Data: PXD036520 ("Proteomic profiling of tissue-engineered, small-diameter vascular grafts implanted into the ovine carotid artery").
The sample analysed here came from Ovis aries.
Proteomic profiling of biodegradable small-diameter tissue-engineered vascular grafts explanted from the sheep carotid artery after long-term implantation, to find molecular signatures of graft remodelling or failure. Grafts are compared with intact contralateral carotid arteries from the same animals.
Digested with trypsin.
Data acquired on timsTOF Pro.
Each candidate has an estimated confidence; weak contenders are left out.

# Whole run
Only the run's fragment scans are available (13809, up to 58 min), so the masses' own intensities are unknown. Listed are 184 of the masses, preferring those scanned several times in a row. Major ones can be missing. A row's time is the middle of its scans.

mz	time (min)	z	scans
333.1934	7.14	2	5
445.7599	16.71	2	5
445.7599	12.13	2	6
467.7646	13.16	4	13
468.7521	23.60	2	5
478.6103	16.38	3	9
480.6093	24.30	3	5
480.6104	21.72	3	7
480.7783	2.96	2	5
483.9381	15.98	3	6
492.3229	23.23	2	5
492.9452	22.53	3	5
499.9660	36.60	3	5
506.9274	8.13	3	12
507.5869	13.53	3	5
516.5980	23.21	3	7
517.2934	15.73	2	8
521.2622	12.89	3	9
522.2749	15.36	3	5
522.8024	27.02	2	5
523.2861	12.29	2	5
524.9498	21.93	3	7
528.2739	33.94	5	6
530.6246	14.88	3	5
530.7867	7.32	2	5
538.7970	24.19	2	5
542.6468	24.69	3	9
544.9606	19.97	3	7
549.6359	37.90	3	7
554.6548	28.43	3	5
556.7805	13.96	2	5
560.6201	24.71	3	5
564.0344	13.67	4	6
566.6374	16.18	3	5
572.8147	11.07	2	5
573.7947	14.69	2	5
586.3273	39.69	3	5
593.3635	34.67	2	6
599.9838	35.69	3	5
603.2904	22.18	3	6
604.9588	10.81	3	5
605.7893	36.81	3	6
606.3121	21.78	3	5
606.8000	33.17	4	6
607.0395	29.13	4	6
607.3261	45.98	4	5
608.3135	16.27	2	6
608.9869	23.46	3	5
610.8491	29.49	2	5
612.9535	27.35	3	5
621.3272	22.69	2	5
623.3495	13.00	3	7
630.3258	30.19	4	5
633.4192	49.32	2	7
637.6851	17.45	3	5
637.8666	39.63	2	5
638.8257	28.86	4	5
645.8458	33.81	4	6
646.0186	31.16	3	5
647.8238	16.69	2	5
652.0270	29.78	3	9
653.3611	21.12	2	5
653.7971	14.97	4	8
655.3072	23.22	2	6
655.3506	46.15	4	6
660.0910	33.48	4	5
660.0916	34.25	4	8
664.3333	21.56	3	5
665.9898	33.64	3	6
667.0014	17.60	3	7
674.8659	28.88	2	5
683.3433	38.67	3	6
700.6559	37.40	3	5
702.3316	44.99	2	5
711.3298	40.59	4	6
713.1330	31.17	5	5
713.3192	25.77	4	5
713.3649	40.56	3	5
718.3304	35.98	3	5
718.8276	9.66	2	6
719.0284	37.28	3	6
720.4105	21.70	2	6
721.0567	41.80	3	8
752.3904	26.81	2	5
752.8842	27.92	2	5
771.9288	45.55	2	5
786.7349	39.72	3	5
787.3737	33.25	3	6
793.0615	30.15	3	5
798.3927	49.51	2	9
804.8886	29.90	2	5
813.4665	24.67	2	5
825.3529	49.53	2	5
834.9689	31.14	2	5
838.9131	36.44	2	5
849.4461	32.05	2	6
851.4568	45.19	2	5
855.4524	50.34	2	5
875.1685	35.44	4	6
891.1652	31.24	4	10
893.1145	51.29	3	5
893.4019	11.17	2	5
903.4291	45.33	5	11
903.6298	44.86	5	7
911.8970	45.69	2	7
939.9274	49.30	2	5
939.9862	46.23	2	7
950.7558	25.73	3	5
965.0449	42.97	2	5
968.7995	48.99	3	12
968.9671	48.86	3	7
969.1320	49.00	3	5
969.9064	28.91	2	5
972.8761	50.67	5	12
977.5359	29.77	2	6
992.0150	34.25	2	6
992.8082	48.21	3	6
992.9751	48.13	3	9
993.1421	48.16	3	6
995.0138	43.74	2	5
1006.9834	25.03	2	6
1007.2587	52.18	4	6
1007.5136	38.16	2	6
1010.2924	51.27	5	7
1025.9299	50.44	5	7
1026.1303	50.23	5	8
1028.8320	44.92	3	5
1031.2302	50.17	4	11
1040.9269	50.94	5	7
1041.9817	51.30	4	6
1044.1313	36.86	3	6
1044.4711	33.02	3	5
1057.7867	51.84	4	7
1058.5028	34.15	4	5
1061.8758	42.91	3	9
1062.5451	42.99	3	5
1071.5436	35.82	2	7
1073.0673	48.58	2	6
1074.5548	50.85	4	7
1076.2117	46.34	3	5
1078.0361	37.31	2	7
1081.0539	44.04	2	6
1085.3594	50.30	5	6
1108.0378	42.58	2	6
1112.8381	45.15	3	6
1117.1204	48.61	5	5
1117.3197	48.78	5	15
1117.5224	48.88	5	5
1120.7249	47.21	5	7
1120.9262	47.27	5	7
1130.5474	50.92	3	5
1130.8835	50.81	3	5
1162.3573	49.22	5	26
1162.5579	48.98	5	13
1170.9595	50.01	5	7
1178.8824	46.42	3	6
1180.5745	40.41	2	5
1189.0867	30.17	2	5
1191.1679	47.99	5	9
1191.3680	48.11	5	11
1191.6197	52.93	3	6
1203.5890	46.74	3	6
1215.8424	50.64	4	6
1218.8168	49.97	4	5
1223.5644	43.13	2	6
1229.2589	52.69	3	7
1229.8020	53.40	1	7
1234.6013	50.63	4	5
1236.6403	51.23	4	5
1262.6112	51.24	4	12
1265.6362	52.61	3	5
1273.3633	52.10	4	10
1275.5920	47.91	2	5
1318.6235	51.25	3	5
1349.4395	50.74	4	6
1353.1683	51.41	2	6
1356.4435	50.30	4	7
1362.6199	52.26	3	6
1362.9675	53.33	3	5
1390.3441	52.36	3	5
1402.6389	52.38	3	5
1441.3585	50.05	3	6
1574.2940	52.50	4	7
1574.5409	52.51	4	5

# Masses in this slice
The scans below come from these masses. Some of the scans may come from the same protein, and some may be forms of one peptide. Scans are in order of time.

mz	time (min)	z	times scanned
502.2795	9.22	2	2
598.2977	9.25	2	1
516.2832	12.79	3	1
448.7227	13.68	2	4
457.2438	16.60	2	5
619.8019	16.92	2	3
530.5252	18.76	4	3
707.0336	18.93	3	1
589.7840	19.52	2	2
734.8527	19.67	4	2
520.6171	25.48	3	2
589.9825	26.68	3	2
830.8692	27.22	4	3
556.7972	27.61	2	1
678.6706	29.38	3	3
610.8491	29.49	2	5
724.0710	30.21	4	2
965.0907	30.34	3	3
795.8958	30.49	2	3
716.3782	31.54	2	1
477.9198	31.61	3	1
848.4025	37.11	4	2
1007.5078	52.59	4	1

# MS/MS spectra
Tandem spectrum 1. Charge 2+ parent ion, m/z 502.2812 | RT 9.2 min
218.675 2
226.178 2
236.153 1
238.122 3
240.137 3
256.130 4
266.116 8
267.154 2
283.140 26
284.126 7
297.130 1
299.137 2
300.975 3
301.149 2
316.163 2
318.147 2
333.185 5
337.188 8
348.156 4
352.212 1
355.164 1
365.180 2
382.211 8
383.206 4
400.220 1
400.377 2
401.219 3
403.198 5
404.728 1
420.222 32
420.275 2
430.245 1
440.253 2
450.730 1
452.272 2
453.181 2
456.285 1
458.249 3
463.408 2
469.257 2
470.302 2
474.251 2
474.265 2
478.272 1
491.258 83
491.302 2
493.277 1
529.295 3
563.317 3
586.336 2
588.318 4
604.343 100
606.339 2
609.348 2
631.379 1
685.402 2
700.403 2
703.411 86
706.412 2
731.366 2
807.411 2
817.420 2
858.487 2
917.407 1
Candidate peptides:
  EK[Carbamyl]VLASSAR [70%]
  [Carbamyl]-EKVLASSAR [20%]
From: Albumin (ALB, P14639)
Fragment annotation for the first candidate:
218.675 2 ?
226.178 2 ?
236.153 1 ?
238.122 3 ?
240.137 3 ?
256.130 4 ?
266.116 8 ?
267.154 2 ?
283.140 26 b(2)-H2O
284.126 7 b(2)-NH3
297.130 1 ?
299.137 2 ?
300.975 3 ?
301.149 2 b(2)
316.163 2 y(3)-NH3
318.147 2 ?
333.185 5 y(3)
337.188 8 ?
348.156 4 ?
352.212 1 y(7) 2+
355.164 1 ?
365.180 2 ?
382.211 8 b(3)-H2O
383.206 4 ?
400.220 1 b(3)
400.377 2 ?
401.219 3 ?
403.198 5 y(4)-NH3
404.728 1 ?
420.222 32 y(4)
420.275 2 ?
430.245 1 ?
440.253 2 ?
450.730 1 ?
452.272 2 ?
453.181 2 ?
456.285 1 ?
458.249 3 ?
463.408 2 ?
469.257 2 ?
470.302 2 ?
474.251 2 ?
474.265 2 ?
478.272 1 ?
491.258 83 y(5)
491.302 2 ?
493.277 1 precursor-H2O 2+
529.295 3 ?
563.317 3 ?
586.336 2 y(6)-H2O
588.318 4 ?
604.343 100 y(6)
606.339 2 ?
609.348 2 ?
631.379 1 ?
685.402 2 y(7)-H2O
700.403 2 ?
703.411 86 y(7)
706.412 2 ?
731.366 2 ?
807.411 2 ?
817.420 2 ?
858.487 2 ?
917.407 1 ?

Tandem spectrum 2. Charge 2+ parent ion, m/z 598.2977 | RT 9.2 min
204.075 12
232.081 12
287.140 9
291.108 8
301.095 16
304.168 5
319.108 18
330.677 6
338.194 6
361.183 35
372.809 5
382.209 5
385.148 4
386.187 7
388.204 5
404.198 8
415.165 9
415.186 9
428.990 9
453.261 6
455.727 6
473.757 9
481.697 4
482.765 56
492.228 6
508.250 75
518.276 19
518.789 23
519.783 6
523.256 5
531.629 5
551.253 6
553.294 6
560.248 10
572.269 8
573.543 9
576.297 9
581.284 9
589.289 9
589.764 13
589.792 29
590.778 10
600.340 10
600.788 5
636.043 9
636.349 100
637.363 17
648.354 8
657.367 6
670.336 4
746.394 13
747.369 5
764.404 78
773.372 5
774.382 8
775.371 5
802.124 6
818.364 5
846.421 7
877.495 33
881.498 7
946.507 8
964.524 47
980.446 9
Candidate peptides:
  C[Carbamidomethyl]ASIQKFGER [70%]
  C[Carbamidomethyl]ASLQKFGER [25%]
From: Albumin (ALB, P14639)
Fragment annotation for the first candidate:
204.075 12 ?
232.081 12 ?
287.140 9 y(2)-NH3
291.108 8 a(3)
301.095 16 b(3)-H2O
304.168 5 y(2)
319.108 18 b(3)
330.677 6 ?
338.194 6 ?
361.183 35 y(3)
372.809 5 ?
382.209 5 ?
385.148 4 ?
386.187 7 ?
388.204 5 ?
404.198 8 ?
415.165 9 ?
415.186 9 ?
428.990 9 ?
453.261 6 ?
455.727 6 ?
473.757 9 y(8)-H2O 2+
481.697 4 ?
482.765 56 y(8) 2+
492.228 6 ?
508.250 75 y(4)
518.276 19 y(9) 2+
518.789 23 ?
519.783 6 ?
523.256 5 ?
531.629 5 ?
551.253 6 ?
553.294 6 ?
560.248 10 b(5)
572.269 8 ?
573.543 9 ?
576.297 9 ?
581.284 9 ?
589.289 9 precursor-H2O 2+
589.764 13 ?
589.792 29 precursor-NH3 2+
590.778 10 ?
600.340 10 ?
600.788 5 ?
636.043 9 ?
636.349 100 y(5)
637.363 17 ?
648.354 8 ?
657.367 6 ?
670.336 4 b(6)-H2O
746.394 13 y(6)-H2O
747.369 5 y(6)-NH3
764.404 78 y(6)
773.372 5 ?
774.382 8 ?
775.371 5 ?
802.124 6 ?
818.364 5 ?
846.421 7 ?
877.495 33 y(7)
881.498 7 ?
946.507 8 y(8)-H2O
964.524 47 y(8)
980.446 9 ?

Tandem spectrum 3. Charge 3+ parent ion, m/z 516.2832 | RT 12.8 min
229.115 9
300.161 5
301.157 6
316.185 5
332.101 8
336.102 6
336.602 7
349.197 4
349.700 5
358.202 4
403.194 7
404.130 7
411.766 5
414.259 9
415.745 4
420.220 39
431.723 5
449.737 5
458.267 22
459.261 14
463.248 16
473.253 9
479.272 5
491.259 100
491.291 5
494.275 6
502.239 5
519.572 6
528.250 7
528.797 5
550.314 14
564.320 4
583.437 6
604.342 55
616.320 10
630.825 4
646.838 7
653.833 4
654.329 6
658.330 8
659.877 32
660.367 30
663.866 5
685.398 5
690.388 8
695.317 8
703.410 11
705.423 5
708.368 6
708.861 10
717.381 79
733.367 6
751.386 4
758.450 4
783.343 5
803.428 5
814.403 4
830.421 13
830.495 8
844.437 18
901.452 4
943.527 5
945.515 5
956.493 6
Candidate peptides:
  IDAMREKVLASSAR [99%]
From: Albumin (ALB, P14639)
Fragment annotation:
229.115 9 ?
300.161 5 ?
301.157 6 ?
316.185 5 ?
332.101 8 ?
336.102 6 ?
336.602 7 ?
349.197 4 ?
349.700 5 ?
358.202 4 ?
403.194 7 y(4)-NH3
404.130 7 ?
411.766 5 ?
414.259 9 ?
415.745 4 ?
420.220 39 y(4)
431.723 5 ?
449.737 5 ?
458.267 22 ?
459.261 14 ?
463.248 16 b(8)-H2O 2+
473.253 9 y(5)-H2O
479.272 5 ?
491.259 100 y(5)
491.291 5 ?
494.275 6 ?
502.239 5 ?
519.572 6 ?
528.250 7 ?
528.797 5 b(9) 2+
550.314 14 y(10)-NH3 2+
564.320 4 b(10) 2+
583.437 6 ?
604.342 55 y(6)
616.320 10 ?
630.825 4 ?
646.838 7 ?
653.833 4 ?
654.329 6 ?
658.330 8 ?
659.877 32 ?
660.367 30 ?
663.866 5 ?
685.398 5 y(7)-H2O
690.388 8 ?
695.317 8 ?
703.410 11 y(7)
705.423 5 ?
708.368 6 ?
708.861 10 ?
717.381 79 y(13) 2+
733.367 6 ?
751.386 4 ?
758.450 4 ?
783.343 5 ?
803.428 5 ?
814.403 4 ?
830.421 13 ?
830.495 8 ?
844.437 18 b(7)
901.452 4 ?
943.527 5 y(9)-NH3
945.515 5 ?
956.493 6 ?

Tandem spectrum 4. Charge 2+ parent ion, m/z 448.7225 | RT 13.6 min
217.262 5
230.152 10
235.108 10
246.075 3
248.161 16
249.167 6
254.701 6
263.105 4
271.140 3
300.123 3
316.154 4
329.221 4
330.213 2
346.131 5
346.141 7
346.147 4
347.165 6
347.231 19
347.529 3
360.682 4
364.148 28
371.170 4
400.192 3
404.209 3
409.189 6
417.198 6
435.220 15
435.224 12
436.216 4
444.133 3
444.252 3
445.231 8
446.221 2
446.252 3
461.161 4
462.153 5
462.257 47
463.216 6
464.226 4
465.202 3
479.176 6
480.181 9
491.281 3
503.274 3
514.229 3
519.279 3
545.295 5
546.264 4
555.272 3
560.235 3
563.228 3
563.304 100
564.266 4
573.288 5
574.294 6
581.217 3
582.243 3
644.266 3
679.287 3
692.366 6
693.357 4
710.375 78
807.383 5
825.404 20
Candidate peptides:
  ADFTDVTK [99%]
From: Albumin (ALB, P14639)
Fragment annotation:
217.262 5 ?
230.152 10 y(2)-H2O
235.108 10 internal DF-CO
246.075 3 ?
248.161 16 y(2)
249.167 6 ?
254.701 6 ?
263.105 4 internal DF
271.140 3 ?
300.123 3 ?
316.154 4 internal TDV
329.221 4 y(3)-H2O
330.213 2 ?
346.131 5 ?
346.141 7 ?
346.147 4 ?
347.165 6 ?
347.231 19 y(3)
347.529 3 ?
360.682 4 ?
364.148 28 ?
371.170 4 ?
400.192 3 ?
404.209 3 ?
409.189 6 ?
417.198 6 internal TDVT
435.220 15 ?
435.224 12 ?
436.216 4 ?
444.133 3 ?
444.252 3 y(4)-H2O
445.231 8 y(4)-NH3
446.221 2 ?
446.252 3 ?
461.161 4 ?
462.153 5 ?
462.257 47 y(4)
463.216 6 ?
464.226 4 ?
465.202 3 ?
479.176 6 internal DFTD
480.181 9 ?
491.281 3 ?
503.274 3 ?
514.229 3 ?
519.279 3 ?
545.295 5 y(5)-H2O
546.264 4 ?
555.272 3 ?
560.235 3 ?
563.228 3 ?
563.304 100 y(5)
564.266 4 ?
573.288 5 ?
574.294 6 ?
581.217 3 ?
582.243 3 ?
644.266 3 ?
679.287 3 ?
692.366 6 y(6)-H2O
693.357 4 y(6)-NH3
710.375 78 y(6)
807.383 5 y(7)-H2O
825.404 20 y(7)

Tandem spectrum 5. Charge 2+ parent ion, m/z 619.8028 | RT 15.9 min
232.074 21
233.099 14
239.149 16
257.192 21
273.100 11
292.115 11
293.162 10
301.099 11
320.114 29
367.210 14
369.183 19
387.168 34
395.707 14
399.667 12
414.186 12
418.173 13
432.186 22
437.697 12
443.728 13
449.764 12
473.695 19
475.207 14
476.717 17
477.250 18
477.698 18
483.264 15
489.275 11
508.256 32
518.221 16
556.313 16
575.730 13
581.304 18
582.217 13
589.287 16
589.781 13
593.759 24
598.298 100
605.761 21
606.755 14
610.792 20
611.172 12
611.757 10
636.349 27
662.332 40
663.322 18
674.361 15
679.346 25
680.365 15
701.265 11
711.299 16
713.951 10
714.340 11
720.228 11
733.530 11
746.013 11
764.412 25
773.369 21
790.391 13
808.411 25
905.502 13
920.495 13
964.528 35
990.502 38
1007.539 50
Candidate peptides:
  C[Carbamidomethyl]ASIQK[Carbamyl]FGER [70%]
  C[Carbamidomethyl]ASLQK[Carbamyl]FGER [20%]
From: Albumin (ALB, P14639)
Fragment annotation for the first candidate:
232.074 21 b(2)
233.099 14 ?
239.149 16 ?
257.192 21 ?
273.100 11 ?
292.115 11 ?
293.162 10 ?
301.099 11 b(3)-H2O
320.114 29 ?
367.210 14 ?
369.183 19 ?
387.168 34 ?
395.707 14 ?
399.667 12 ?
414.186 12 b(4)-H2O
418.173 13 ?
432.186 22 b(4)
437.697 12 ?
443.728 13 ?
449.764 12 ?
473.695 19 ?
475.207 14 ?
476.717 17 ?
477.250 18 ?
477.698 18 ?
483.264 15 ?
489.275 11 ?
508.256 32 y(4)
518.221 16 ?
556.313 16 ?
575.730 13 ?
581.304 18 ?
582.217 13 ?
589.287 16 ?
589.781 13 ?
593.759 24 ?
598.298 100 ?
605.761 21 ?
606.755 14 ?
610.792 20 precursor-H2O 2+
611.172 12 ?
611.757 10 ?
636.349 27 ?
662.332 40 y(5)-NH3
663.322 18 ?
674.361 15 ?
679.346 25 y(5)
680.365 15 ?
701.265 11 ?
711.299 16 ?
713.951 10 ?
714.340 11 ?
720.228 11 ?
733.530 11 ?
746.013 11 ?
764.412 25 ?
773.369 21 ?
790.391 13 y(6)-NH3
808.411 25 ?
905.502 13 ?
920.495 13 y(7)
964.528 35 ?
990.502 38 y(8)-NH3
1007.539 50 y(8)

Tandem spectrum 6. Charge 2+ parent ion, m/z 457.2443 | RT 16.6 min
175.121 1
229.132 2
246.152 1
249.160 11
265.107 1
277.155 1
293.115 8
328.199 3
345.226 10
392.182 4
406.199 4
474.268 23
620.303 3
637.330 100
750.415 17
Candidate peptides:
  YLYEVAR [99%]
From: Albumin (ALB, P14639)
Fragment annotation:
175.121 1 y(1)
229.132 2 y(2)-NH3
246.152 1 ?
249.160 11 a(2)
265.107 1 ?
277.155 1 b(2)
293.115 8 internal YE
328.199 3 y(3)-NH3
345.226 10 y(3)
392.182 4 internal YEV
406.199 4 internal LYE
474.268 23 y(4)
620.303 3 y(5)-NH3
637.330 100 y(5)
750.415 17 y(6)

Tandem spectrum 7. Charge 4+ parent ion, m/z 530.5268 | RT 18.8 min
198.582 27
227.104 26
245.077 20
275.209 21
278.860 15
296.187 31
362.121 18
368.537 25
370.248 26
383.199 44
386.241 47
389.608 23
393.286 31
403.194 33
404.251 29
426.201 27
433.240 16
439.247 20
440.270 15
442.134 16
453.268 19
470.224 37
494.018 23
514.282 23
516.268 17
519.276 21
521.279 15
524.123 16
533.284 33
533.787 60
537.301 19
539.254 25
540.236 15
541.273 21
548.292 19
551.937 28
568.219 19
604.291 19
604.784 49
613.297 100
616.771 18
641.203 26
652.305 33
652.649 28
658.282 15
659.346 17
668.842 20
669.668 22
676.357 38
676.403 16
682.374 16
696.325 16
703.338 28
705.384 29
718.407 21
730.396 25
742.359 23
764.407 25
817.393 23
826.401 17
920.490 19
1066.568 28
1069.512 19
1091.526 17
Candidate peptides:
  LKPEPDTLC[Carbamidomethyl]AEFKADEKK [90%]
From: Albumin (ALB, P14639)
Fragment annotation:
198.582 27 ?
227.104 26 ?
245.077 20 ?
275.209 21 y(2)
278.860 15 ?
296.187 31 ?
362.121 18 ?
368.537 25 ?
370.248 26 ?
383.199 44 ?
386.241 47 y(3)-H2O
389.608 23 ?
393.286 31 ?
403.194 33 ?
404.251 29 y(3)
426.201 27 ?
433.240 16 y(7) 2+
439.247 20 ?
440.270 15 ?
442.134 16 ?
453.268 19 ?
470.224 37 ?
494.018 23 ?
514.282 23 ?
516.268 17 ?
519.276 21 y(4)
521.279 15 ?
524.123 16 ?
533.284 33 y(9) 2+
533.787 60 ?
537.301 19 ?
539.254 25 ?
540.236 15 ?
541.273 21 ?
548.292 19 ?
551.937 28 ?
568.219 19 ?
604.291 19 y(10)-H2O 2+
604.784 49 y(10)-NH3 2+
613.297 100 y(10) 2+
616.771 18 ?
641.203 26 ?
652.305 33 ?
652.649 28 ?
658.282 15 internal PDTLC[Carbamidomethyl]A
659.346 17 ?
668.842 20 ?
669.668 22 ?
676.357 38 ?
676.403 16 ?
682.374 16 ?
696.325 16 ?
703.338 28 ?
705.384 29 ?
718.407 21 y(6)
730.396 25 ?
742.359 23 ?
764.407 25 ?
817.393 23 y(14)-H2O 2+
826.401 17 y(14) 2+
920.490 19 ?
1066.568 28 ?
1069.512 19 ?
1091.526 17 ?

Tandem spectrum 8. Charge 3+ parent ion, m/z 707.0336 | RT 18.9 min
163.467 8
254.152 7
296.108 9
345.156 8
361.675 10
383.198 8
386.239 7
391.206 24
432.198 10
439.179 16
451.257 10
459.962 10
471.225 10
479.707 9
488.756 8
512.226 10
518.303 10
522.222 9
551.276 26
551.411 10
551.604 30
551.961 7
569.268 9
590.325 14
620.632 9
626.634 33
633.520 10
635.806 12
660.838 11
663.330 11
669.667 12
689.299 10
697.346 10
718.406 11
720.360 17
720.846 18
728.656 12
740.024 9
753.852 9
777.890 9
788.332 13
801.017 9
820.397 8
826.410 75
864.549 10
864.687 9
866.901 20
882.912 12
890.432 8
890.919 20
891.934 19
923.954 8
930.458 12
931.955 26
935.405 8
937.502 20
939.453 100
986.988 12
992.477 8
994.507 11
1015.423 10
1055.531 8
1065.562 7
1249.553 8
Candidate peptides:
  LKPEPDTLC[Carbamidomethyl]AEFKADEKK [99%]
From: Albumin (ALB, P14639)
Fragment annotation:
163.467 8 ?
254.152 7 ?
296.108 9 ?
345.156 8 ?
361.675 10 ?
383.198 8 ?
386.239 7 y(3)-H2O
391.206 24 b(7) 2+
432.198 10 ?
439.179 16 internal PEPD
451.257 10 b(4)-NH3
459.962 10 ?
471.225 10 ?
479.707 9 ?
488.756 8 y(8)-H2O 2+
512.226 10 ?
518.303 10 ?
522.222 9 ?
551.276 26 ?
551.411 10 ?
551.604 30 ?
551.961 7 ?
569.268 9 ?
590.325 14 y(5)
620.632 9 ?
626.634 33 y(16) 3+
633.520 10 ?
635.806 12 ?
660.838 11 y(11)-H2O 2+
663.330 11 b(6)-NH3
669.667 12 ?
689.299 10 ?
697.346 10 ?
718.406 11 y(6)
720.360 17 y(12) 2+
720.846 18 ?
728.656 12 ?
740.024 9 ?
753.852 9 ?
777.890 9 y(13) 2+
788.332 13 ?
801.017 9 ?
820.397 8 ?
826.410 75 y(14) 2+
864.549 10 ?
864.687 9 ?
866.901 20 ?
882.912 12 ?
890.432 8 ?
890.919 20 y(15) 2+
891.934 19 ?
923.954 8 ?
930.458 12 y(16)-H2O 2+
931.955 26 ?
935.405 8 ?
937.502 20 ?
939.453 100 y(16) 2+
986.988 12 b(17) 2+
992.477 8 ?
994.507 11 y(8)
1015.423 10 ?
1055.531 8 ?
1065.562 7 y(9)
1249.553 8 ?

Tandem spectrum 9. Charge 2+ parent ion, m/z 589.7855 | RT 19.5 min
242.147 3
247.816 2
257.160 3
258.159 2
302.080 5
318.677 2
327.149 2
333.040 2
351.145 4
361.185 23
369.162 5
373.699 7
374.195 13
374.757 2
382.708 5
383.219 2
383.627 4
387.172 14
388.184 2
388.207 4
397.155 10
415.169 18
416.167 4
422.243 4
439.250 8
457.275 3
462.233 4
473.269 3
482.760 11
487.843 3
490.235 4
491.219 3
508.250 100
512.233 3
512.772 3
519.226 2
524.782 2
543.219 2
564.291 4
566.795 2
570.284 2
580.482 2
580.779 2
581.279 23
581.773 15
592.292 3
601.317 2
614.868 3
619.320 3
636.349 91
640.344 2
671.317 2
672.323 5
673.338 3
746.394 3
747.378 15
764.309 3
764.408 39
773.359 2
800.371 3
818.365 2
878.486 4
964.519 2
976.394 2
Candidate peptides:
  C[Pyro-carbamidomethyl]ASIQKFGER [60%]
  C[Pyro-carbamidomethyl]ASLQKFGER [15%]
From: Albumin (ALB, P14639), if the peptide is right
Fragment annotation for the first candidate:
242.147 3 ?
247.816 2 ?
257.160 3 internal QK
258.159 2 ?
302.080 5 b(3)
318.677 2 y(5) 2+
327.149 2 ?
333.040 2 ?
351.145 4 ?
361.185 23 y(3)
369.162 5 ?
373.699 7 y(6)-H2O 2+
374.195 13 y(6)-NH3 2+
374.757 2 ?
382.708 5 y(6) 2+
383.219 2 ?
383.627 4 ?
387.172 14 a(4)
388.184 2 ?
388.207 4 ?
397.155 10 b(4)-H2O
415.169 18 b(4)
416.167 4 ?
422.243 4 ?
439.250 8 y(7) 2+
457.275 3 internal SIQK
462.233 4 internal KFGE
473.269 3 ?
482.760 11 y(8) 2+
487.843 3 ?
490.235 4 y(4)-H2O
491.219 3 y(4)-NH3
508.250 100 y(4)
512.233 3 ?
512.772 3 ?
519.226 2 ?
524.782 2 ?
543.219 2 b(5)
564.291 4 ?
566.795 2 ?
570.284 2 ?
580.482 2 ?
580.779 2 precursor-H2O 2+
581.279 23 precursor-NH3 2+
581.773 15 ?
592.292 3 ?
601.317 2 ?
614.868 3 ?
619.320 3 y(5)-NH3
636.349 91 y(5)
640.344 2 ?
671.317 2 b(6)
672.323 5 ?
673.338 3 ?
746.394 3 y(6)-H2O
747.378 15 y(6)-NH3
764.309 3 ?
764.408 39 y(6)
773.359 2 ?
800.371 3 b(7)-H2O
818.365 2 ?
878.486 4 ?
964.519 2 y(8)
976.394 2 ?

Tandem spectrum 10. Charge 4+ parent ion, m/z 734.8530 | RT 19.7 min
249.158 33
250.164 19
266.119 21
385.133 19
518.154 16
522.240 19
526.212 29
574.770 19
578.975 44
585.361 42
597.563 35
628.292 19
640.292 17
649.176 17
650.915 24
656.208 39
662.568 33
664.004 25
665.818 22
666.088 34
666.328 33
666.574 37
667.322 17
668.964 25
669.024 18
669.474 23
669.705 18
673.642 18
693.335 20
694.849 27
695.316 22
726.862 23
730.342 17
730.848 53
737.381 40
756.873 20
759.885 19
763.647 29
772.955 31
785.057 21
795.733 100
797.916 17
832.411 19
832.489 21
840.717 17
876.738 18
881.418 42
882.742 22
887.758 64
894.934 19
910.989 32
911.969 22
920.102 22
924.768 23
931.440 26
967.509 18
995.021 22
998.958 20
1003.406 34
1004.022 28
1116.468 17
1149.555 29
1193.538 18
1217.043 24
Candidate peptides:
  YIC[Carbamidomethyl]DHQDALSSKLKEC[Carbamidomethyl]C[Carbamidomethyl]DKPVLEK [90%]
From: Albumin (ALB, P14639)
Fragment annotation:
249.158 33 a(2)
250.164 19 ?
266.119 21 ?
385.133 19 ?
518.154 16 ?
522.240 19 ?
526.212 29 internal IC[Carbamidomethyl]DH
574.770 19 y(9) 2+
578.975 44 ?
585.361 42 y(5)
597.563 35 ?
628.292 19 ?
640.292 17 ?
649.176 17 ?
650.915 24 ?
656.208 39 ?
662.568 33 ?
664.004 25 ?
665.818 22 y(22) 4+
666.088 34 ?
666.328 33 ?
666.574 37 ?
667.322 17 ?
668.964 25 ?
669.024 18 y(17) 3+
669.474 23 ?
669.705 18 ?
673.642 18 ?
693.335 20 ?
694.849 27 ?
695.316 22 ?
726.862 23 ?
730.342 17 precursor-H2O 4+
730.848 53 ?
737.381 40 ?
756.873 20 ?
759.885 19 y(12) 2+
763.647 29 ?
772.955 31 ?
785.057 21 ?
795.733 100 y(20) 3+
797.916 17 ?
832.411 19 ?
832.489 21 ?
840.717 17 ?
876.738 18 ?
881.418 42 ?
882.742 22 ?
887.758 64 b(22) 3+
894.934 19 b(15) 2+
910.989 32 ?
911.969 22 ?
920.102 22 ?
924.768 23 ?
931.440 26 ?
967.509 18 y(16) 2+
995.021 22 ?
998.958 20 ?
1003.406 34 b(8)
1004.022 28 ?
1116.468 17 b(9)
1149.555 29 ?
1193.538 18 ?
1217.043 24 ?

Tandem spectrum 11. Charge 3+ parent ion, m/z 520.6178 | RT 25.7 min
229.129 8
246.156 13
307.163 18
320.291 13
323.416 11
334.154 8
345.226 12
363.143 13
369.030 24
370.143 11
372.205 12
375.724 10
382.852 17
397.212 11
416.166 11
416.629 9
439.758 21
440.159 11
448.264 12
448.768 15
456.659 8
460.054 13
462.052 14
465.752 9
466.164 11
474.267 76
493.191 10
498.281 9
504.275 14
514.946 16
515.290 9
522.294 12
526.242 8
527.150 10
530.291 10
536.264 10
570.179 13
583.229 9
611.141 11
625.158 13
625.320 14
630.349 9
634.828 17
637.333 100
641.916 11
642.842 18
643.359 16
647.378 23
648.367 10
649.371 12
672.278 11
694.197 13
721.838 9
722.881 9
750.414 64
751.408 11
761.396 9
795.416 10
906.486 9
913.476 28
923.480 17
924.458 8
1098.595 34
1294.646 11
Compared with scan 6, this peptide measures about 646.36 Da heavier. The peaks in common include that scan's y(3), y(4), y(5) and y(6).
Candidate peptides:
  KFWGKYLYEVAR [99%]
From: Albumin (ALB, P14639)
Fragment annotation:
229.129 8 y(2)-NH3
246.156 13 y(2)
307.163 18 ?
320.291 13 ?
323.416 11 ?
334.154 8 internal FW
345.226 12 y(3)
363.143 13 ?
369.030 24 ?
370.143 11 ?
372.205 12 internal WGK
375.724 10 ?
382.852 17 ?
397.212 11 b(6)-NH3 2+
416.166 11 ?
416.629 9 ?
439.758 21 ?
440.159 11 ?
448.264 12 ?
448.768 15 ?
456.659 8 ?
460.054 13 ?
462.052 14 ?
465.752 9 ?
466.164 11 ?
474.267 76 y(4)
493.191 10 ?
498.281 9 ?
504.275 14 ?
514.946 16 precursor-NH3 3+
515.290 9 ?
522.294 12 ?
526.242 8 ?
527.150 10 ?
530.291 10 ?
536.264 10 ?
570.179 13 ?
583.229 9 ?
611.141 11 ?
625.158 13 ?
625.320 14 ?
630.349 9 b(5)-NH3
634.828 17 ?
637.333 100 y(5)
641.916 11 ?
642.842 18 y(10) 2+
643.359 16 ?
647.378 23 ?
648.367 10 ?
649.371 12 ?
672.278 11 ?
694.197 13 ?
721.838 9 ?
722.881 9 ?
750.414 64 y(6)
751.408 11 ?
761.396 9 ?
795.416 10 ?
906.486 9 b(7)-NH3
913.476 28 y(7)
923.480 17 ?
924.458 8 ?
1098.595 34 y(9)
1294.646 11 ?

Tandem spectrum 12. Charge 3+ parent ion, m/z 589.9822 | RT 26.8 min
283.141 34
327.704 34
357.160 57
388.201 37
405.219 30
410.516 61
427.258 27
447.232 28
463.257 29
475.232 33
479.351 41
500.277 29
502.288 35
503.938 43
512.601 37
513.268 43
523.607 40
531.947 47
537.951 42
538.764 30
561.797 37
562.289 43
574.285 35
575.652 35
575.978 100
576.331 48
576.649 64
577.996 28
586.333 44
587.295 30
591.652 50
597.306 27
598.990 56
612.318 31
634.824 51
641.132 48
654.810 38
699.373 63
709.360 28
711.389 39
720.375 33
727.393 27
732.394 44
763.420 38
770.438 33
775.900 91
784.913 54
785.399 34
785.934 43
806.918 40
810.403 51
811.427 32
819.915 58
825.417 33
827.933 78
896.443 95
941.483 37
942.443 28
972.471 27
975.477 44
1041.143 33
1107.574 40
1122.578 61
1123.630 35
Candidate peptides:
  LSQK[Carbamyl]FPKADFTDVTK [20%]
  LSQKFPKADFTDVTK[Carbamyl] [10%]
From: Albumin (ALB, P14639), if the peptide is right
Fragment annotation for the first candidate:
283.141 34 ?
327.704 34 ?
357.160 57 ?
388.201 37 ?
405.219 30 ?
410.516 61 ?
427.258 27 ?
447.232 28 ?
463.257 29 ?
475.232 33 ?
479.351 41 ?
500.277 29 b(4)
502.288 35 ?
503.938 43 ?
512.601 37 ?
513.268 43 ?
523.607 40 ?
531.947 47 ?
537.951 42 ?
538.764 30 ?
561.797 37 ?
562.289 43 ?
574.285 35 ?
575.652 35 ?
575.978 100 ?
576.331 48 ?
576.649 64 ?
577.996 28 ?
586.333 44 ?
587.295 30 ?
591.652 50 ?
597.306 27 ?
598.990 56 ?
612.318 31 ?
634.824 51 y(11) 2+
641.132 48 ?
654.810 38 ?
699.373 63 ?
709.360 28 ?
711.389 39 ?
720.375 33 y(12) 2+
727.393 27 ?
732.394 44 ?
763.420 38 ?
770.438 33 ?
775.900 91 y(13)-NH3 2+
784.913 54 ?
785.399 34 ?
785.934 43 ?
806.918 40 ?
810.403 51 ?
811.427 32 b(14) 2+
819.915 58 ?
825.417 33 ?
827.933 78 y(14) 2+
896.443 95 y(8)
941.483 37 ?
942.443 28 ?
972.471 27 ?
975.477 44 ?
1041.143 33 ?
1107.574 40 ?
1122.578 61 ?
1123.630 35 ?

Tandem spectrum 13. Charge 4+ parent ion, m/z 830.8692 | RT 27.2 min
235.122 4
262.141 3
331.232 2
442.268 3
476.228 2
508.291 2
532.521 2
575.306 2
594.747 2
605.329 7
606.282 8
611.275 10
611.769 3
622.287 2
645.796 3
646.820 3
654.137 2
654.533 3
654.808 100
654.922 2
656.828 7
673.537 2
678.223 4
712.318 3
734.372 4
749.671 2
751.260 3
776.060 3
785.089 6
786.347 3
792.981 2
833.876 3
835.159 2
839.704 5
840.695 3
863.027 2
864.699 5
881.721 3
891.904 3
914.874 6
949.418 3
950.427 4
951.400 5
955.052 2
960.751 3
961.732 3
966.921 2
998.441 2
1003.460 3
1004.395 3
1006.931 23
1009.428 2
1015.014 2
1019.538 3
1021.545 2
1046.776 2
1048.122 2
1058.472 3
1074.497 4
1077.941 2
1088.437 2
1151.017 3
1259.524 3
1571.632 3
Candidate peptides:
  LAKEYEATLEDC[Carbamidomethyl]C[Carbamidomethyl]AKDDPHAC[Carbamidomethyl]YATVFDK [90%]
From: a variant or close relative of Albumin (ALB, P14639)
Fragment annotation:
235.122 4 ?
262.141 3 y(2)
331.232 2 ?
442.268 3 b(4)
476.228 2 ?
508.291 2 ?
532.521 2 ?
575.306 2 ?
594.747 2 ?
605.329 7 b(5)
606.282 8 y(10) 2+
611.275 10 ?
611.769 3 ?
622.287 2 ?
645.796 3 y(11)-H2O 2+
646.820 3 ?
654.137 2 ?
654.533 3 ?
654.808 100 y(11) 2+
654.922 2 ?
656.828 7 ?
673.537 2 ?
678.223 4 ?
712.318 3 b(12) 2+
734.372 4 b(6)
749.671 2 b(19) 3+
751.260 3 ?
776.060 3 ?
785.089 6 ?
786.347 3 ?
792.981 2 ?
833.876 3 y(14) 2+
835.159 2 ?
839.704 5 ?
840.695 3 ?
863.027 2 y(22) 3+
864.699 5 ?
881.721 3 ?
891.904 3 b(15) 2+
914.874 6 ?
949.418 3 b(16) 2+
950.427 4 ?
951.400 5 ?
955.052 2 ?
960.751 3 ?
961.732 3 ?
966.921 2 ?
998.441 2 ?
1003.460 3 y(8)
1004.395 3 ?
1006.931 23 b(17) 2+
1009.428 2 ?
1015.014 2 ?
1019.538 3 b(9)
1021.545 2 ?
1046.776 2 ?
1048.122 2 ?
1058.472 3 ?
1074.497 4 y(9)
1077.941 2 y(18)-H2O 2+
1088.437 2 ?
1151.017 3 ?
1259.524 3 ?
1571.632 3 ?

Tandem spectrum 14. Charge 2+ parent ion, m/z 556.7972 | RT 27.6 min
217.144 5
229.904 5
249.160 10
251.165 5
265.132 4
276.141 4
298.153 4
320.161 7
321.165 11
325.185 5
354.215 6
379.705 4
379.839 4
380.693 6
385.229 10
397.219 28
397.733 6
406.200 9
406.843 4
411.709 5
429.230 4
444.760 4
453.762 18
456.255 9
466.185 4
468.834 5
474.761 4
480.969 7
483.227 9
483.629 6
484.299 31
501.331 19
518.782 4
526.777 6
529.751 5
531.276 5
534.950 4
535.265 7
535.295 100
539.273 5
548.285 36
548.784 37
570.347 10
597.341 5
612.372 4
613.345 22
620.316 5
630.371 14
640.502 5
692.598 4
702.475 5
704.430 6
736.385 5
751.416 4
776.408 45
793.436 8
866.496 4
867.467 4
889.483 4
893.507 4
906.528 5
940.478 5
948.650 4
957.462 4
Candidate peptides:
  [Carbamyl]-YLYEVARR [85%]
From: Albumin (ALB, P14639)
Fragment annotation:
217.144 5 ?
229.904 5 ?
249.160 10 ?
251.165 5 y(4) 2+
265.132 4 ?
276.141 4 ?
298.153 4 ?
320.161 7 b(2)
321.165 11 ?
325.185 5 ?
354.215 6 ?
379.705 4 ?
379.839 4 ?
380.693 6 ?
385.229 10 y(3)-NH3
397.219 28 y(6) 2+
397.733 6 ?
406.200 9 internal LYE
406.843 4 ?
411.709 5 ?
429.230 4 ?
444.760 4 y(7)-H2O 2+
453.762 18 y(7) 2+
456.255 9 ?
466.185 4 ?
468.834 5 ?
474.761 4 ?
480.969 7 ?
483.227 9 b(3)
483.629 6 ?
484.299 31 y(4)-NH3
501.331 19 y(4)
518.782 4 ?
526.777 6 ?
529.751 5 ?
531.276 5 ?
534.950 4 ?
535.265 7 ?
535.295 100 ?
539.273 5 ?
548.285 36 precursor-NH3 2+
548.784 37 precursor-NH3 2+ iso1
570.347 10 ?
597.341 5 ?
612.372 4 ?
613.345 22 y(5)-NH3
620.316 5 ?
630.371 14 y(5)
640.502 5 ?
692.598 4 ?
702.475 5 ?
704.430 6 ?
736.385 5 ?
751.416 4 ?
776.408 45 y(6)-NH3
793.436 8 y(6)
866.496 4 ?
867.467 4 ?
889.483 4 y(7)-NH3
893.507 4 ?
906.528 5 y(7)
940.478 5 ?
948.650 4 ?
957.462 4 ?

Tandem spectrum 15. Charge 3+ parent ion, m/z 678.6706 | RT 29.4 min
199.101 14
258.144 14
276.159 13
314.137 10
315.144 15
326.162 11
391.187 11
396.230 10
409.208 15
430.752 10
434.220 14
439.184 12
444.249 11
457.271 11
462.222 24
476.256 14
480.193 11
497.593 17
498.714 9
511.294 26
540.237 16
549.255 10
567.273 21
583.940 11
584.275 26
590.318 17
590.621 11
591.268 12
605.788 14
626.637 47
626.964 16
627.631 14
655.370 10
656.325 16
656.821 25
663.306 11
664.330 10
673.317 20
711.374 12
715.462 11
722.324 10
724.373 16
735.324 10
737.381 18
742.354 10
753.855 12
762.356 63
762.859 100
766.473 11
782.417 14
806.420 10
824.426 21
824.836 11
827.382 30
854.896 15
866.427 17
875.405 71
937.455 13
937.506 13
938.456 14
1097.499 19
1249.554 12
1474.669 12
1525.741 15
Candidate peptides:
  [Carbamyl]-LKPEPDTLC[Carbamidomethyl]AEFKADEK [85%]
From: Albumin (ALB, P14639)
Fragment annotation:
199.101 14 ?
258.144 14 y(2)-H2O
276.159 13 y(2)
314.137 10 internal PDT
315.144 15 ?
326.162 11 ?
391.187 11 y(3)
396.230 10 ?
409.208 15 ?
430.752 10 ?
434.220 14 ?
439.184 12 internal PEPD
444.249 11 ?
457.271 11 ?
462.222 24 y(4)
476.256 14 internal AEFK
480.193 11 ?
497.593 17 ?
498.714 9 ?
511.294 26 b(4)
540.237 16 y(9)-H2O 2+
549.255 10 y(9) 2+
567.273 21 ?
583.940 11 y(15) 3+
584.275 26 ?
590.318 17 y(5)
590.621 11 ?
591.268 12 ?
605.788 14 y(10) 2+
626.637 47 y(16) 3+
626.964 16 ?
627.631 14 ?
655.370 10 ?
656.325 16 y(11) 2+
656.821 25 ?
663.306 11 ?
664.330 10 ?
673.317 20 ?
711.374 12 ?
715.462 11 ?
722.324 10 ?
724.373 16 ?
735.324 10 ?
737.381 18 y(6)
742.354 10 ?
753.855 12 y(13)-NH3 2+
762.356 63 y(13) 2+
762.859 100 y(13) 2+ iso1
766.473 11 ?
782.417 14 ?
806.420 10 b(7)-H2O
824.426 21 b(7)
824.836 11 ?
827.382 30 ?
854.896 15 ?
866.427 17 y(7)
875.405 71 y(15) 2+
937.455 13 y(8)
937.506 13 b(8)
938.456 14 y(8) iso1
1097.499 19 y(9)
1249.554 12 ?
1474.669 12 ?
1525.741 15 ?

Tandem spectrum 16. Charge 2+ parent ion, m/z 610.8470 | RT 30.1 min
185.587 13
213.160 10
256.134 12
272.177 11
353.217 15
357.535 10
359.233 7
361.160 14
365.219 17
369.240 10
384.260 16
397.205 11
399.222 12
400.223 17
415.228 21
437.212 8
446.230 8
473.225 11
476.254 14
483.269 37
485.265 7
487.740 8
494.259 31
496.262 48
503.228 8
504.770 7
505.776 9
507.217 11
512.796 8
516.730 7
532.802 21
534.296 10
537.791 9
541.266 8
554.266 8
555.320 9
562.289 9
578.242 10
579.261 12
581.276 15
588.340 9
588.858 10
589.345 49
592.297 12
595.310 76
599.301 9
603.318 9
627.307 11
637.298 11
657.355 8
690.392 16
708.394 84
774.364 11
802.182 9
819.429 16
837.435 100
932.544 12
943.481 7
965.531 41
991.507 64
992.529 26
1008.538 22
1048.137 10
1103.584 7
Candidate peptides:
  LVK[Carbamyl]ELTEFAK [55%]
  [Carbamyl]-LVKELTEFAK [35%]
From: Albumin (ALB, P14639)
Fragment annotation for the first candidate:
185.587 13 ?
213.160 10 b(2)
256.134 12 ?
272.177 11 ?
353.217 15 ?
357.535 10 ?
359.233 7 ?
361.160 14 ?
365.219 17 y(3)
369.240 10 ?
384.260 16 b(3)
397.205 11 ?
399.222 12 ?
400.223 17 ?
415.228 21 ?
437.212 8 ?
446.230 8 ?
473.225 11 internal ELTE
476.254 14 y(4)-H2O
483.269 37 ?
485.265 7 ?
487.740 8 ?
494.259 31 y(4)
496.262 48 y(8)-NH3 2+
503.228 8 ?
504.770 7 y(8) 2+
505.776 9 ?
507.217 11 ?
512.796 8 ?
516.730 7 ?
532.802 21 ?
534.296 10 ?
537.791 9 b(9) 2+
541.266 8 ?
554.266 8 ?
555.320 9 ?
562.289 9 ?
578.242 10 ?
579.261 12 ?
581.276 15 ?
588.340 9 ?
588.858 10 ?
589.345 49 ?
592.297 12 ?
595.310 76 y(5)
599.301 9 ?
603.318 9 ?
627.307 11 ?
637.298 11 ?
657.355 8 ?
690.392 16 y(6)-H2O
708.394 84 y(6)
774.364 11 ?
802.182 9 ?
819.429 16 y(7)-H2O
837.435 100 y(7)
932.544 12 ?
943.481 7 ?
965.531 41 ?
991.507 64 y(8)-NH3
992.529 26 ?
1008.538 22 y(8)
1048.137 10 ?
1103.584 7 ?

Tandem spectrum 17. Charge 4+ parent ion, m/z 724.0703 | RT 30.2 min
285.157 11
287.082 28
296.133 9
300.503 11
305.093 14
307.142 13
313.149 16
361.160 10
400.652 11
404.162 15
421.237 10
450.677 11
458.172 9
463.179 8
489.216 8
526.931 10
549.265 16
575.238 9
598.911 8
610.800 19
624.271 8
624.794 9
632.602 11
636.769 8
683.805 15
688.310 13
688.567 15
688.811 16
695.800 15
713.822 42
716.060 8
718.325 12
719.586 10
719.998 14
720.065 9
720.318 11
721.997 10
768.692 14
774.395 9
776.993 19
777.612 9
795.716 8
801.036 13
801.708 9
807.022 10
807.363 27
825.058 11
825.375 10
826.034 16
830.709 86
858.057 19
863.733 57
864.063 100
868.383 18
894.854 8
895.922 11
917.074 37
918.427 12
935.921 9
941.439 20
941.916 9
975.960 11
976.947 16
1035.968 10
Candidate peptides:
  [Carbamyl]-TC[Carbamidomethyl]VADESHAGC[Carbamidomethyl]DKSLHTLFGDELC[Carbamidomethyl]K [40%]
From: Albumin (ALB, P14639), if the peptide is right
Fragment annotation:
285.157 11 ?
287.082 28 b(2)-H2O
296.133 9 ?
300.503 11 ?
305.093 14 b(2)
307.142 13 y(2)
313.149 16 ?
361.160 10 y(6) 2+
400.652 11 ?
404.162 15 b(3)
421.237 10 ?
450.677 11 ?
458.172 9 ?
463.179 8 b(8)-H2O 2+
489.216 8 ?
526.931 10 ?
549.265 16 y(4)
575.238 9 ?
598.911 8 ?
610.800 19 ?
624.271 8 ?
624.794 9 ?
632.602 11 ?
636.769 8 ?
683.805 15 ?
688.310 13 ?
688.567 15 ?
688.811 16 ?
695.800 15 ?
713.822 42 ?
716.060 8 ?
718.325 12 ?
719.586 10 ?
719.998 14 ?
720.065 9 ?
720.318 11 ?
721.997 10 ?
768.692 14 y(20) 3+
774.395 9 y(13) 2+
776.993 19 ?
777.612 9 ?
795.716 8 ?
801.036 13 ?
801.708 9 ?
807.022 10 y(21) 3+
807.363 27 y(21) 3+ iso1
825.058 11 ?
825.375 10 ?
826.034 16 ?
830.709 86 y(22) 3+
858.057 19 ?
863.733 57 y(23) 3+
864.063 100 y(23) 3+ iso1
868.383 18 y(7)
894.854 8 ?
895.922 11 ?
917.074 37 y(24) 3+
918.427 12 ?
935.921 9 ?
941.439 20 ?
941.916 9 ?
975.960 11 y(17) 2+
976.947 16 ?
1035.968 10 y(18)-NH3 2+

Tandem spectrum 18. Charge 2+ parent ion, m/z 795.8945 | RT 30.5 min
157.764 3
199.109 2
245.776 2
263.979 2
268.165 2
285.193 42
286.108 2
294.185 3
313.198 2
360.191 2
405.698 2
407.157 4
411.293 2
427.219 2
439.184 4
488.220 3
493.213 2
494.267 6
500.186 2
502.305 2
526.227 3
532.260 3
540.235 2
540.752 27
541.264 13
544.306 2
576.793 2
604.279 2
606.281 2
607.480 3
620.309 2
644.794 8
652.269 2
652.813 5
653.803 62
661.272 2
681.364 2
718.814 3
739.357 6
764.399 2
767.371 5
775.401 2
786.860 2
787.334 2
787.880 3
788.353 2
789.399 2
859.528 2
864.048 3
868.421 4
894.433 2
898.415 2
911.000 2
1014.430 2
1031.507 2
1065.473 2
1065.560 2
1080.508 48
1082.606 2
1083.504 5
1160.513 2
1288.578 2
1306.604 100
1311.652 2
Candidate peptides:
  LK[Carbamyl]PEPDTLC[Carbamidomethyl]AEFK [90%]
From: Albumin (ALB, P14639)
Fragment annotation:
157.764 3 ?
199.109 2 ?
245.776 2 ?
263.979 2 ?
268.165 2 b(2)-NH3
285.193 42 b(2)
286.108 2 ?
294.185 3 y(2)
313.198 2 ?
360.191 2 ?
405.698 2 ?
407.157 4 ?
411.293 2 ?
427.219 2 internal PDTL
439.184 4 internal PEPD
488.220 3 ?
493.213 2 ?
494.267 6 y(4)
500.186 2 ?
502.305 2 ?
526.227 3 ?
532.260 3 ?
540.235 2 internal PEPDT
540.752 27 y(9) 2+
541.264 13 ?
544.306 2 ?
576.793 2 ?
604.279 2 ?
606.281 2 ?
607.480 3 ?
620.309 2 ?
644.794 8 y(11)-H2O 2+
652.269 2 ?
652.813 5 ?
653.803 62 y(11) 2+
661.272 2 ?
681.364 2 ?
718.814 3 ?
739.357 6 y(12) 2+
764.399 2 ?
767.371 5 y(6)
775.401 2 ?
786.860 2 ?
787.334 2 ?
787.880 3 ?
788.353 2 ?
789.399 2 ?
859.528 2 ?
864.048 3 ?
868.421 4 y(7)
894.433 2 ?
898.415 2 ?
911.000 2 ?
1014.430 2 ?
1031.507 2 ?
1065.473 2 ?
1065.560 2 ?
1080.508 48 y(9)
1082.606 2 ?
1083.504 5 ?
1160.513 2 ?
1288.578 2 y(11)-H2O
1306.604 100 y(11)
1311.652 2 ?

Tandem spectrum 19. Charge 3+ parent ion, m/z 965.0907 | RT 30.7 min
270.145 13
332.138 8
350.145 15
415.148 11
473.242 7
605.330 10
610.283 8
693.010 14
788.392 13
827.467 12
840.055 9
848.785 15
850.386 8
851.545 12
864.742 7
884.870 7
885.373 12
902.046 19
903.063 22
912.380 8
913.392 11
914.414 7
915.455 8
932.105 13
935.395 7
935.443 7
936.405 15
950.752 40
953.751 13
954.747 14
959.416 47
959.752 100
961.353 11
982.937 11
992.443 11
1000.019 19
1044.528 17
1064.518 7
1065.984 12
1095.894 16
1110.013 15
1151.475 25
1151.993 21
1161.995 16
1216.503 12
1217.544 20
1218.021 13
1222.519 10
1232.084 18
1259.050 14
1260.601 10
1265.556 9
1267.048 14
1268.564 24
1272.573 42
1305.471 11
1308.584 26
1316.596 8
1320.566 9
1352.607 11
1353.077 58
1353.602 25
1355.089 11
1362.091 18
Candidate peptides: no confident match

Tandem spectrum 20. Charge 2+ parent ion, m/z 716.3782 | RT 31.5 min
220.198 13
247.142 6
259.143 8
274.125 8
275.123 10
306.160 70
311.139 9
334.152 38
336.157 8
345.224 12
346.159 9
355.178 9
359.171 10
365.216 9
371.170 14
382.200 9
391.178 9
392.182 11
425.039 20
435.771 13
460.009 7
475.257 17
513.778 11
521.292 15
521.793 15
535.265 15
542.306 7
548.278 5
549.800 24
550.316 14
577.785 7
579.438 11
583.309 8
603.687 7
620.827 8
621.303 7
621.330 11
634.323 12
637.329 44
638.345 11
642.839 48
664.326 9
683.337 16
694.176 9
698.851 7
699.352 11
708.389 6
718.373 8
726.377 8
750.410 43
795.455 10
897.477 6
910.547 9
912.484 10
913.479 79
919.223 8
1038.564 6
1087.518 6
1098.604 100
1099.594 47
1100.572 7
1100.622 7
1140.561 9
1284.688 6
Compared with scan 11, this peptide measures about 128.09 Da lighter. Shared peaks include that scan's y(3), y(5), y(6), y(7), y(9) and y(10) 2+.
Candidate peptides:
  FWGKYLYEVAR [99%]
From: Albumin (ALB, P14639)
Fragment annotation:
220.198 13 ?
247.142 6 ?
259.143 8 ?
274.125 8 ?
275.123 10 ?
306.160 70 a(2)
311.139 9 ?
334.152 38 b(2)
336.157 8 ?
345.224 12 y(3)
346.159 9 ?
355.178 9 ?
359.171 10 ?
365.216 9 ?
371.170 14 ?
382.200 9 ?
391.178 9 b(3)
392.182 11 internal YEV
425.039 20 ?
435.771 13 ?
460.009 7 ?
475.257 17 ?
513.778 11 ?
521.292 15 y(8) 2+
521.793 15 y(8) 2+ iso1
535.265 15 b(8)-H2O 2+
542.306 7 ?
548.278 5 ?
549.800 24 y(9) 2+
550.316 14 ?
577.785 7 ?
579.438 11 ?
583.309 8 ?
603.687 7 ?
620.827 8 ?
621.303 7 ?
621.330 11 ?
634.323 12 y(10)-NH3 2+
637.329 44 y(5)
638.345 11 ?
642.839 48 y(10) 2+
664.326 9 b(5)-H2O
683.337 16 ?
694.176 9 ?
698.851 7 ?
699.352 11 ?
708.389 6 ?
718.373 8 ?
726.377 8 ?
750.410 43 y(6)
795.455 10 ?
897.477 6 ?
910.547 9 ?
912.484 10 ?
913.479 79 y(7)
919.223 8 ?
1038.564 6 ?
1087.518 6 b(8)
1098.604 100 y(9)
1099.594 47 ?
1100.572 7 ?
1100.622 7 ?
1140.561 9 ?
1284.688 6 y(10)

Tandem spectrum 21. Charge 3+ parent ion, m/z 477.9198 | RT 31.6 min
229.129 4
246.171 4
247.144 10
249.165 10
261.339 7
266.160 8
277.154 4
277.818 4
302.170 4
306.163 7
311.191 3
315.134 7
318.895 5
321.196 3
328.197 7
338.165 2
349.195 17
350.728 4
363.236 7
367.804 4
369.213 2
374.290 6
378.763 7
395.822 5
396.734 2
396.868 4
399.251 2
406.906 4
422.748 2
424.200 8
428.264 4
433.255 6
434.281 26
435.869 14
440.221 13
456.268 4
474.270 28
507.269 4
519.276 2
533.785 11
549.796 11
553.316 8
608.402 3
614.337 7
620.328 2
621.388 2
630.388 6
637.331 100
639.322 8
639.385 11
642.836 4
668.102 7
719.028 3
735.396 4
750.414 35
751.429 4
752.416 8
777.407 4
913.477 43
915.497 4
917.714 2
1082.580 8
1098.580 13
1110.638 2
Same neutral mass as scan 20, at another charge and at about the same time. Shared peaks include that scan's y(5), y(6), y(7), y(9), y(9) 2+ and y(10) 2+.
Candidate peptides:
  FWGKYLYEVAR [99%]
From: Albumin (ALB, P14639)
Fragment annotation:
229.129 4 y(2)-NH3
246.171 4 ?
247.144 10 ?
249.165 10 ?
261.339 7 ?
266.160 8 ?
277.154 4 internal YL
277.818 4 ?
302.170 4 ?
306.163 7 a(2)
311.191 3 ?
315.134 7 ?
318.895 5 ?
321.196 3 ?
328.197 7 y(3)-NH3
338.165 2 ?
349.195 17 ?
350.728 4 ?
363.236 7 ?
367.804 4 ?
369.213 2 ?
374.290 6 ?
378.763 7 ?
395.822 5 ?
396.734 2 ?
396.868 4 ?
399.251 2 ?
406.906 4 ?
422.748 2 ?
424.200 8 ?
428.264 4 ?
433.255 6 ?
434.281 26 ?
435.869 14 ?
440.221 13 internal YLY
456.268 4 ?
474.270 28 y(4)
507.269 4 ?
519.276 2 b(4)
533.785 11 ?
549.796 11 y(9) 2+
553.316 8 ?
608.402 3 ?
614.337 7 ?
620.328 2 ?
621.388 2 ?
630.388 6 ?
637.331 100 y(5)
639.322 8 ?
639.385 11 ?
642.836 4 y(10) 2+
668.102 7 ?
719.028 3 ?
735.396 4 ?
750.414 35 y(6)
751.429 4 ?
752.416 8 ?
777.407 4 b(6)-H2O
913.477 43 y(7)
915.497 4 ?
917.714 2 ?
1082.580 8 ?
1098.580 13 y(9)
1110.638 2 ?

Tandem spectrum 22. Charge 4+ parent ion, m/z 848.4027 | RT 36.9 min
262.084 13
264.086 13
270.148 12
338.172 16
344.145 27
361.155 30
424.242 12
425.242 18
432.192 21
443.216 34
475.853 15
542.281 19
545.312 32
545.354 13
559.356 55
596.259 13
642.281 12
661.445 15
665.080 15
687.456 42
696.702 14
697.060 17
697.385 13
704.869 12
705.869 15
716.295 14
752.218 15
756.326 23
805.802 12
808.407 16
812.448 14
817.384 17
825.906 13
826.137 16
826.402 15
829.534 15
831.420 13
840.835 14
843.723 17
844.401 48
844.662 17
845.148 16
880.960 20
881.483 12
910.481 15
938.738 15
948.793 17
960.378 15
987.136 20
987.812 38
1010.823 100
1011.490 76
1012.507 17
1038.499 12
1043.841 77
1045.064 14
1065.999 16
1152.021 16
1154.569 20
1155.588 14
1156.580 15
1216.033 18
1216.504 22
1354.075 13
Candidate peptides:
  TC[Carbamidomethyl]VADESHAGC[Carbamidomethyl]DKSLHTLFGDELC[Carbamidomethyl]KVATLR [90%]
From: Albumin (ALB, P14639)
Fragment annotation:
262.084 13 b(2)
264.086 13 ?
270.148 12 ?
338.172 16 ?
344.145 27 ?
361.155 30 b(3)
424.242 12 y(7) 2+
425.242 18 ?
432.192 21 b(4)
443.216 34 ?
475.853 15 ?
542.281 19 ?
545.312 32 y(9) 2+
545.354 13 ?
559.356 55 y(5)
596.259 13 ?
642.281 12 ?
661.445 15 ?
665.080 15 ?
687.456 42 y(6)
696.702 14 y(18) 3+
697.060 17 ?
697.385 13 ?
704.869 12 y(12) 2+
705.869 15 ?
716.295 14 b(13) 2+
752.218 15 ?
756.326 23 ?
805.802 12 ?
808.407 16 ?
812.448 14 ?
817.384 17 ?
825.906 13 ?
826.137 16 ?
826.402 15 ?
829.534 15 ?
831.420 13 ?
840.835 14 ?
843.723 17 ?
844.401 48 ?
844.662 17 ?
845.148 16 ?
880.960 20 ?
881.483 12 ?
910.481 15 ?
938.738 15 ?
948.793 17 y(25) 3+
960.378 15 ?
987.136 20 y(26) 3+
987.812 38 ?
1010.823 100 y(27) 3+
1011.490 76 ?
1012.507 17 ?
1038.499 12 ?
1043.841 77 y(28) 3+
1045.064 14 ?
1065.999 16 ?
1152.021 16 ?
1154.569 20 ?
1155.588 14 ?
1156.580 15 ?
1216.033 18 b(22) 2+
1216.504 22 ?
1354.075 13 ?

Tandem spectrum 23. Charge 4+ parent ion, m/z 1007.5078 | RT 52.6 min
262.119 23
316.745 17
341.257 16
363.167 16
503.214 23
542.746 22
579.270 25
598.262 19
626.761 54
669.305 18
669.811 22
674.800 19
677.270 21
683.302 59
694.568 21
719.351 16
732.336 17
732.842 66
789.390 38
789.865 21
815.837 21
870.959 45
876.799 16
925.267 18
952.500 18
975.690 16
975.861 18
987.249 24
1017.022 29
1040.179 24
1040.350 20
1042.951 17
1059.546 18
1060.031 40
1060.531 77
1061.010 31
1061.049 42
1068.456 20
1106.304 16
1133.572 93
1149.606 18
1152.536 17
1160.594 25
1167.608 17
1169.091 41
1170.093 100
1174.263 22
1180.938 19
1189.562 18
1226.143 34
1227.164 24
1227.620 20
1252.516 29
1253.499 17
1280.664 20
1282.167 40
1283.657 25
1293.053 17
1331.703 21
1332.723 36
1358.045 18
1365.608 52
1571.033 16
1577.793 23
Candidate peptides:
  FNDLGEEN[Deamidated]FQGLVLIAFSQYLQQC[Carbamidomethyl]PFDEHVKLVK [55%]
  FN[Deamidated]DLGEENFQGLVLIAFSQYLQQC[Carbamidomethyl]PFDEHVKLVK [15%]
  FNDLGEENFQ[Deamidated]GLVLIAFSQYLQQC[Carbamidomethyl]PFDEHVKLVK [15%]
From: Albumin (ALB, P14639)
Fragment annotation for the first candidate:
262.119 23 b(2)
316.745 17 ?
341.257 16 y(3)-H2O
363.167 16 internal FSQ
503.214 23 ?
542.746 22 ?
579.270 25 ?
598.262 19 ?
626.761 54 ?
669.305 18 ?
669.811 22 ?
674.800 19 ?
677.270 21 ?
683.302 59 ?
694.568 21 ?
719.351 16 ?
732.336 17 ?
732.842 66 ?
789.390 38 ?
789.865 21 ?
815.837 21 ?
870.959 45 y(14) 2+
876.799 16 ?
925.267 18 ?
952.500 18 y(15) 2+
975.690 16 ?
975.861 18 ?
987.249 24 ?
1017.022 29 ?
1040.179 24 ?
1040.350 20 ?
1042.951 17 ?
1059.546 18 ?
1060.031 40 y(17) 2+
1060.531 77 y(17) 2+ iso1
1061.010 31 ?
1061.049 42 ?
1068.456 20 ?
1106.304 16 ?
1133.572 93 y(18) 2+
1149.606 18 ?
1152.536 17 ?
1160.594 25 y(19)-NH3 2+
1167.608 17 ?
1169.091 41 y(19) 2+
1170.093 100 ?
1174.263 22 ?
1180.938 19 ?
1189.562 18 ?
1226.143 34 ?
1227.164 24 ?
1227.620 20 ?
1252.516 29 b(11)
1253.499 17 ?
1280.664 20 ?
1282.167 40 y(21) 2+
1283.657 25 ?
1293.053 17 ?
1331.703 21 y(22) 2+
1332.723 36 ?
1358.045 18 ?
1365.608 52 b(12)
1571.033 16 ?
1577.793 23 ?

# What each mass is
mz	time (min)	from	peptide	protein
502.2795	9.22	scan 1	EK[Carbamyl]VLASSAR (site uncertain)	ALB
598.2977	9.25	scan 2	C[Carbamidomethyl]ASIQKFGER (I or L uncertain)	ALB
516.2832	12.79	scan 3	IDAMREKVLASSAR	ALB
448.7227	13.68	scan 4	ADFTDVTK	ALB
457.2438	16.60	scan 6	YLYEVAR	ALB
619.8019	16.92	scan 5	C[Carbamidomethyl]ASIQK[Carbamyl]FGER (I or L uncertain)	ALB
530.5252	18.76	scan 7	LKPEPDTLC[Carbamidomethyl]AEFKADEKK	ALB
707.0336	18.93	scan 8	LKPEPDTLC[Carbamidomethyl]AEFKADEKK	ALB
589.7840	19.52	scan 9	C[Pyro-carbamidomethyl]ASIQKFGER (uncertain)	ALB, if the peptide is right
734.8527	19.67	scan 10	YIC[Carbamidomethyl]DHQDALSSKLKEC[Carbamidomethyl]C[Carbamidomethyl]DKPVLEK	ALB
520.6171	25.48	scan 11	KFWGKYLYEVAR	ALB
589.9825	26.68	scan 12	LSQK[Carbamyl]FPKADFTDVTK (only a guess)	ALB, if the peptide is right
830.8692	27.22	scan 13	LAKEYEATLEDC[Carbamidomethyl]C[Carbamidomethyl]AKDDPHAC[Carbamidomethyl]YATVFDK	a variant or close relative of ALB
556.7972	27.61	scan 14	[Carbamyl]-YLYEVARR	ALB
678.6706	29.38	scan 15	[Carbamyl]-LKPEPDTLC[Carbamidomethyl]AEFKADEK	ALB
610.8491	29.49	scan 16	LVK[Carbamyl]ELTEFAK (site uncertain)	ALB
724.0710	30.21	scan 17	[Carbamyl]-TC[Carbamidomethyl]VADESHAGC[Carbamidomethyl]DKSLHTLFGDELC[Carbamidomethyl]K (only a guess)	ALB, if the peptide is right
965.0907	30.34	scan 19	unknown	-
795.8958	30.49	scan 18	LK[Carbamyl]PEPDTLC[Carbamidomethyl]AEFK	ALB
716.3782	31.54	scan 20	FWGKYLYEVAR	ALB
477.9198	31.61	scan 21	FWGKYLYEVAR	ALB
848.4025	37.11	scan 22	TC[Carbamidomethyl]VADESHAGC[Carbamidomethyl]DKSLHTLFGDELC[Carbamidomethyl]KVATLR	ALB
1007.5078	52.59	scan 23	FNDLGEEN[Deamidated]FQGLVLIAFSQYLQQC[Carbamidomethyl]PFDEHVKLVK (site uncertain)	ALB

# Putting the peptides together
- Scans 1, 2, 3, 4, 5, 6, 7, 8, 10, 11, 13, 14, 15, 16, 18, 20, 21, 22 and 23: 16 peptides of Albumin (ALB, P14639) or of its close relatives. Scans 9, 12 and 17 may belong here too.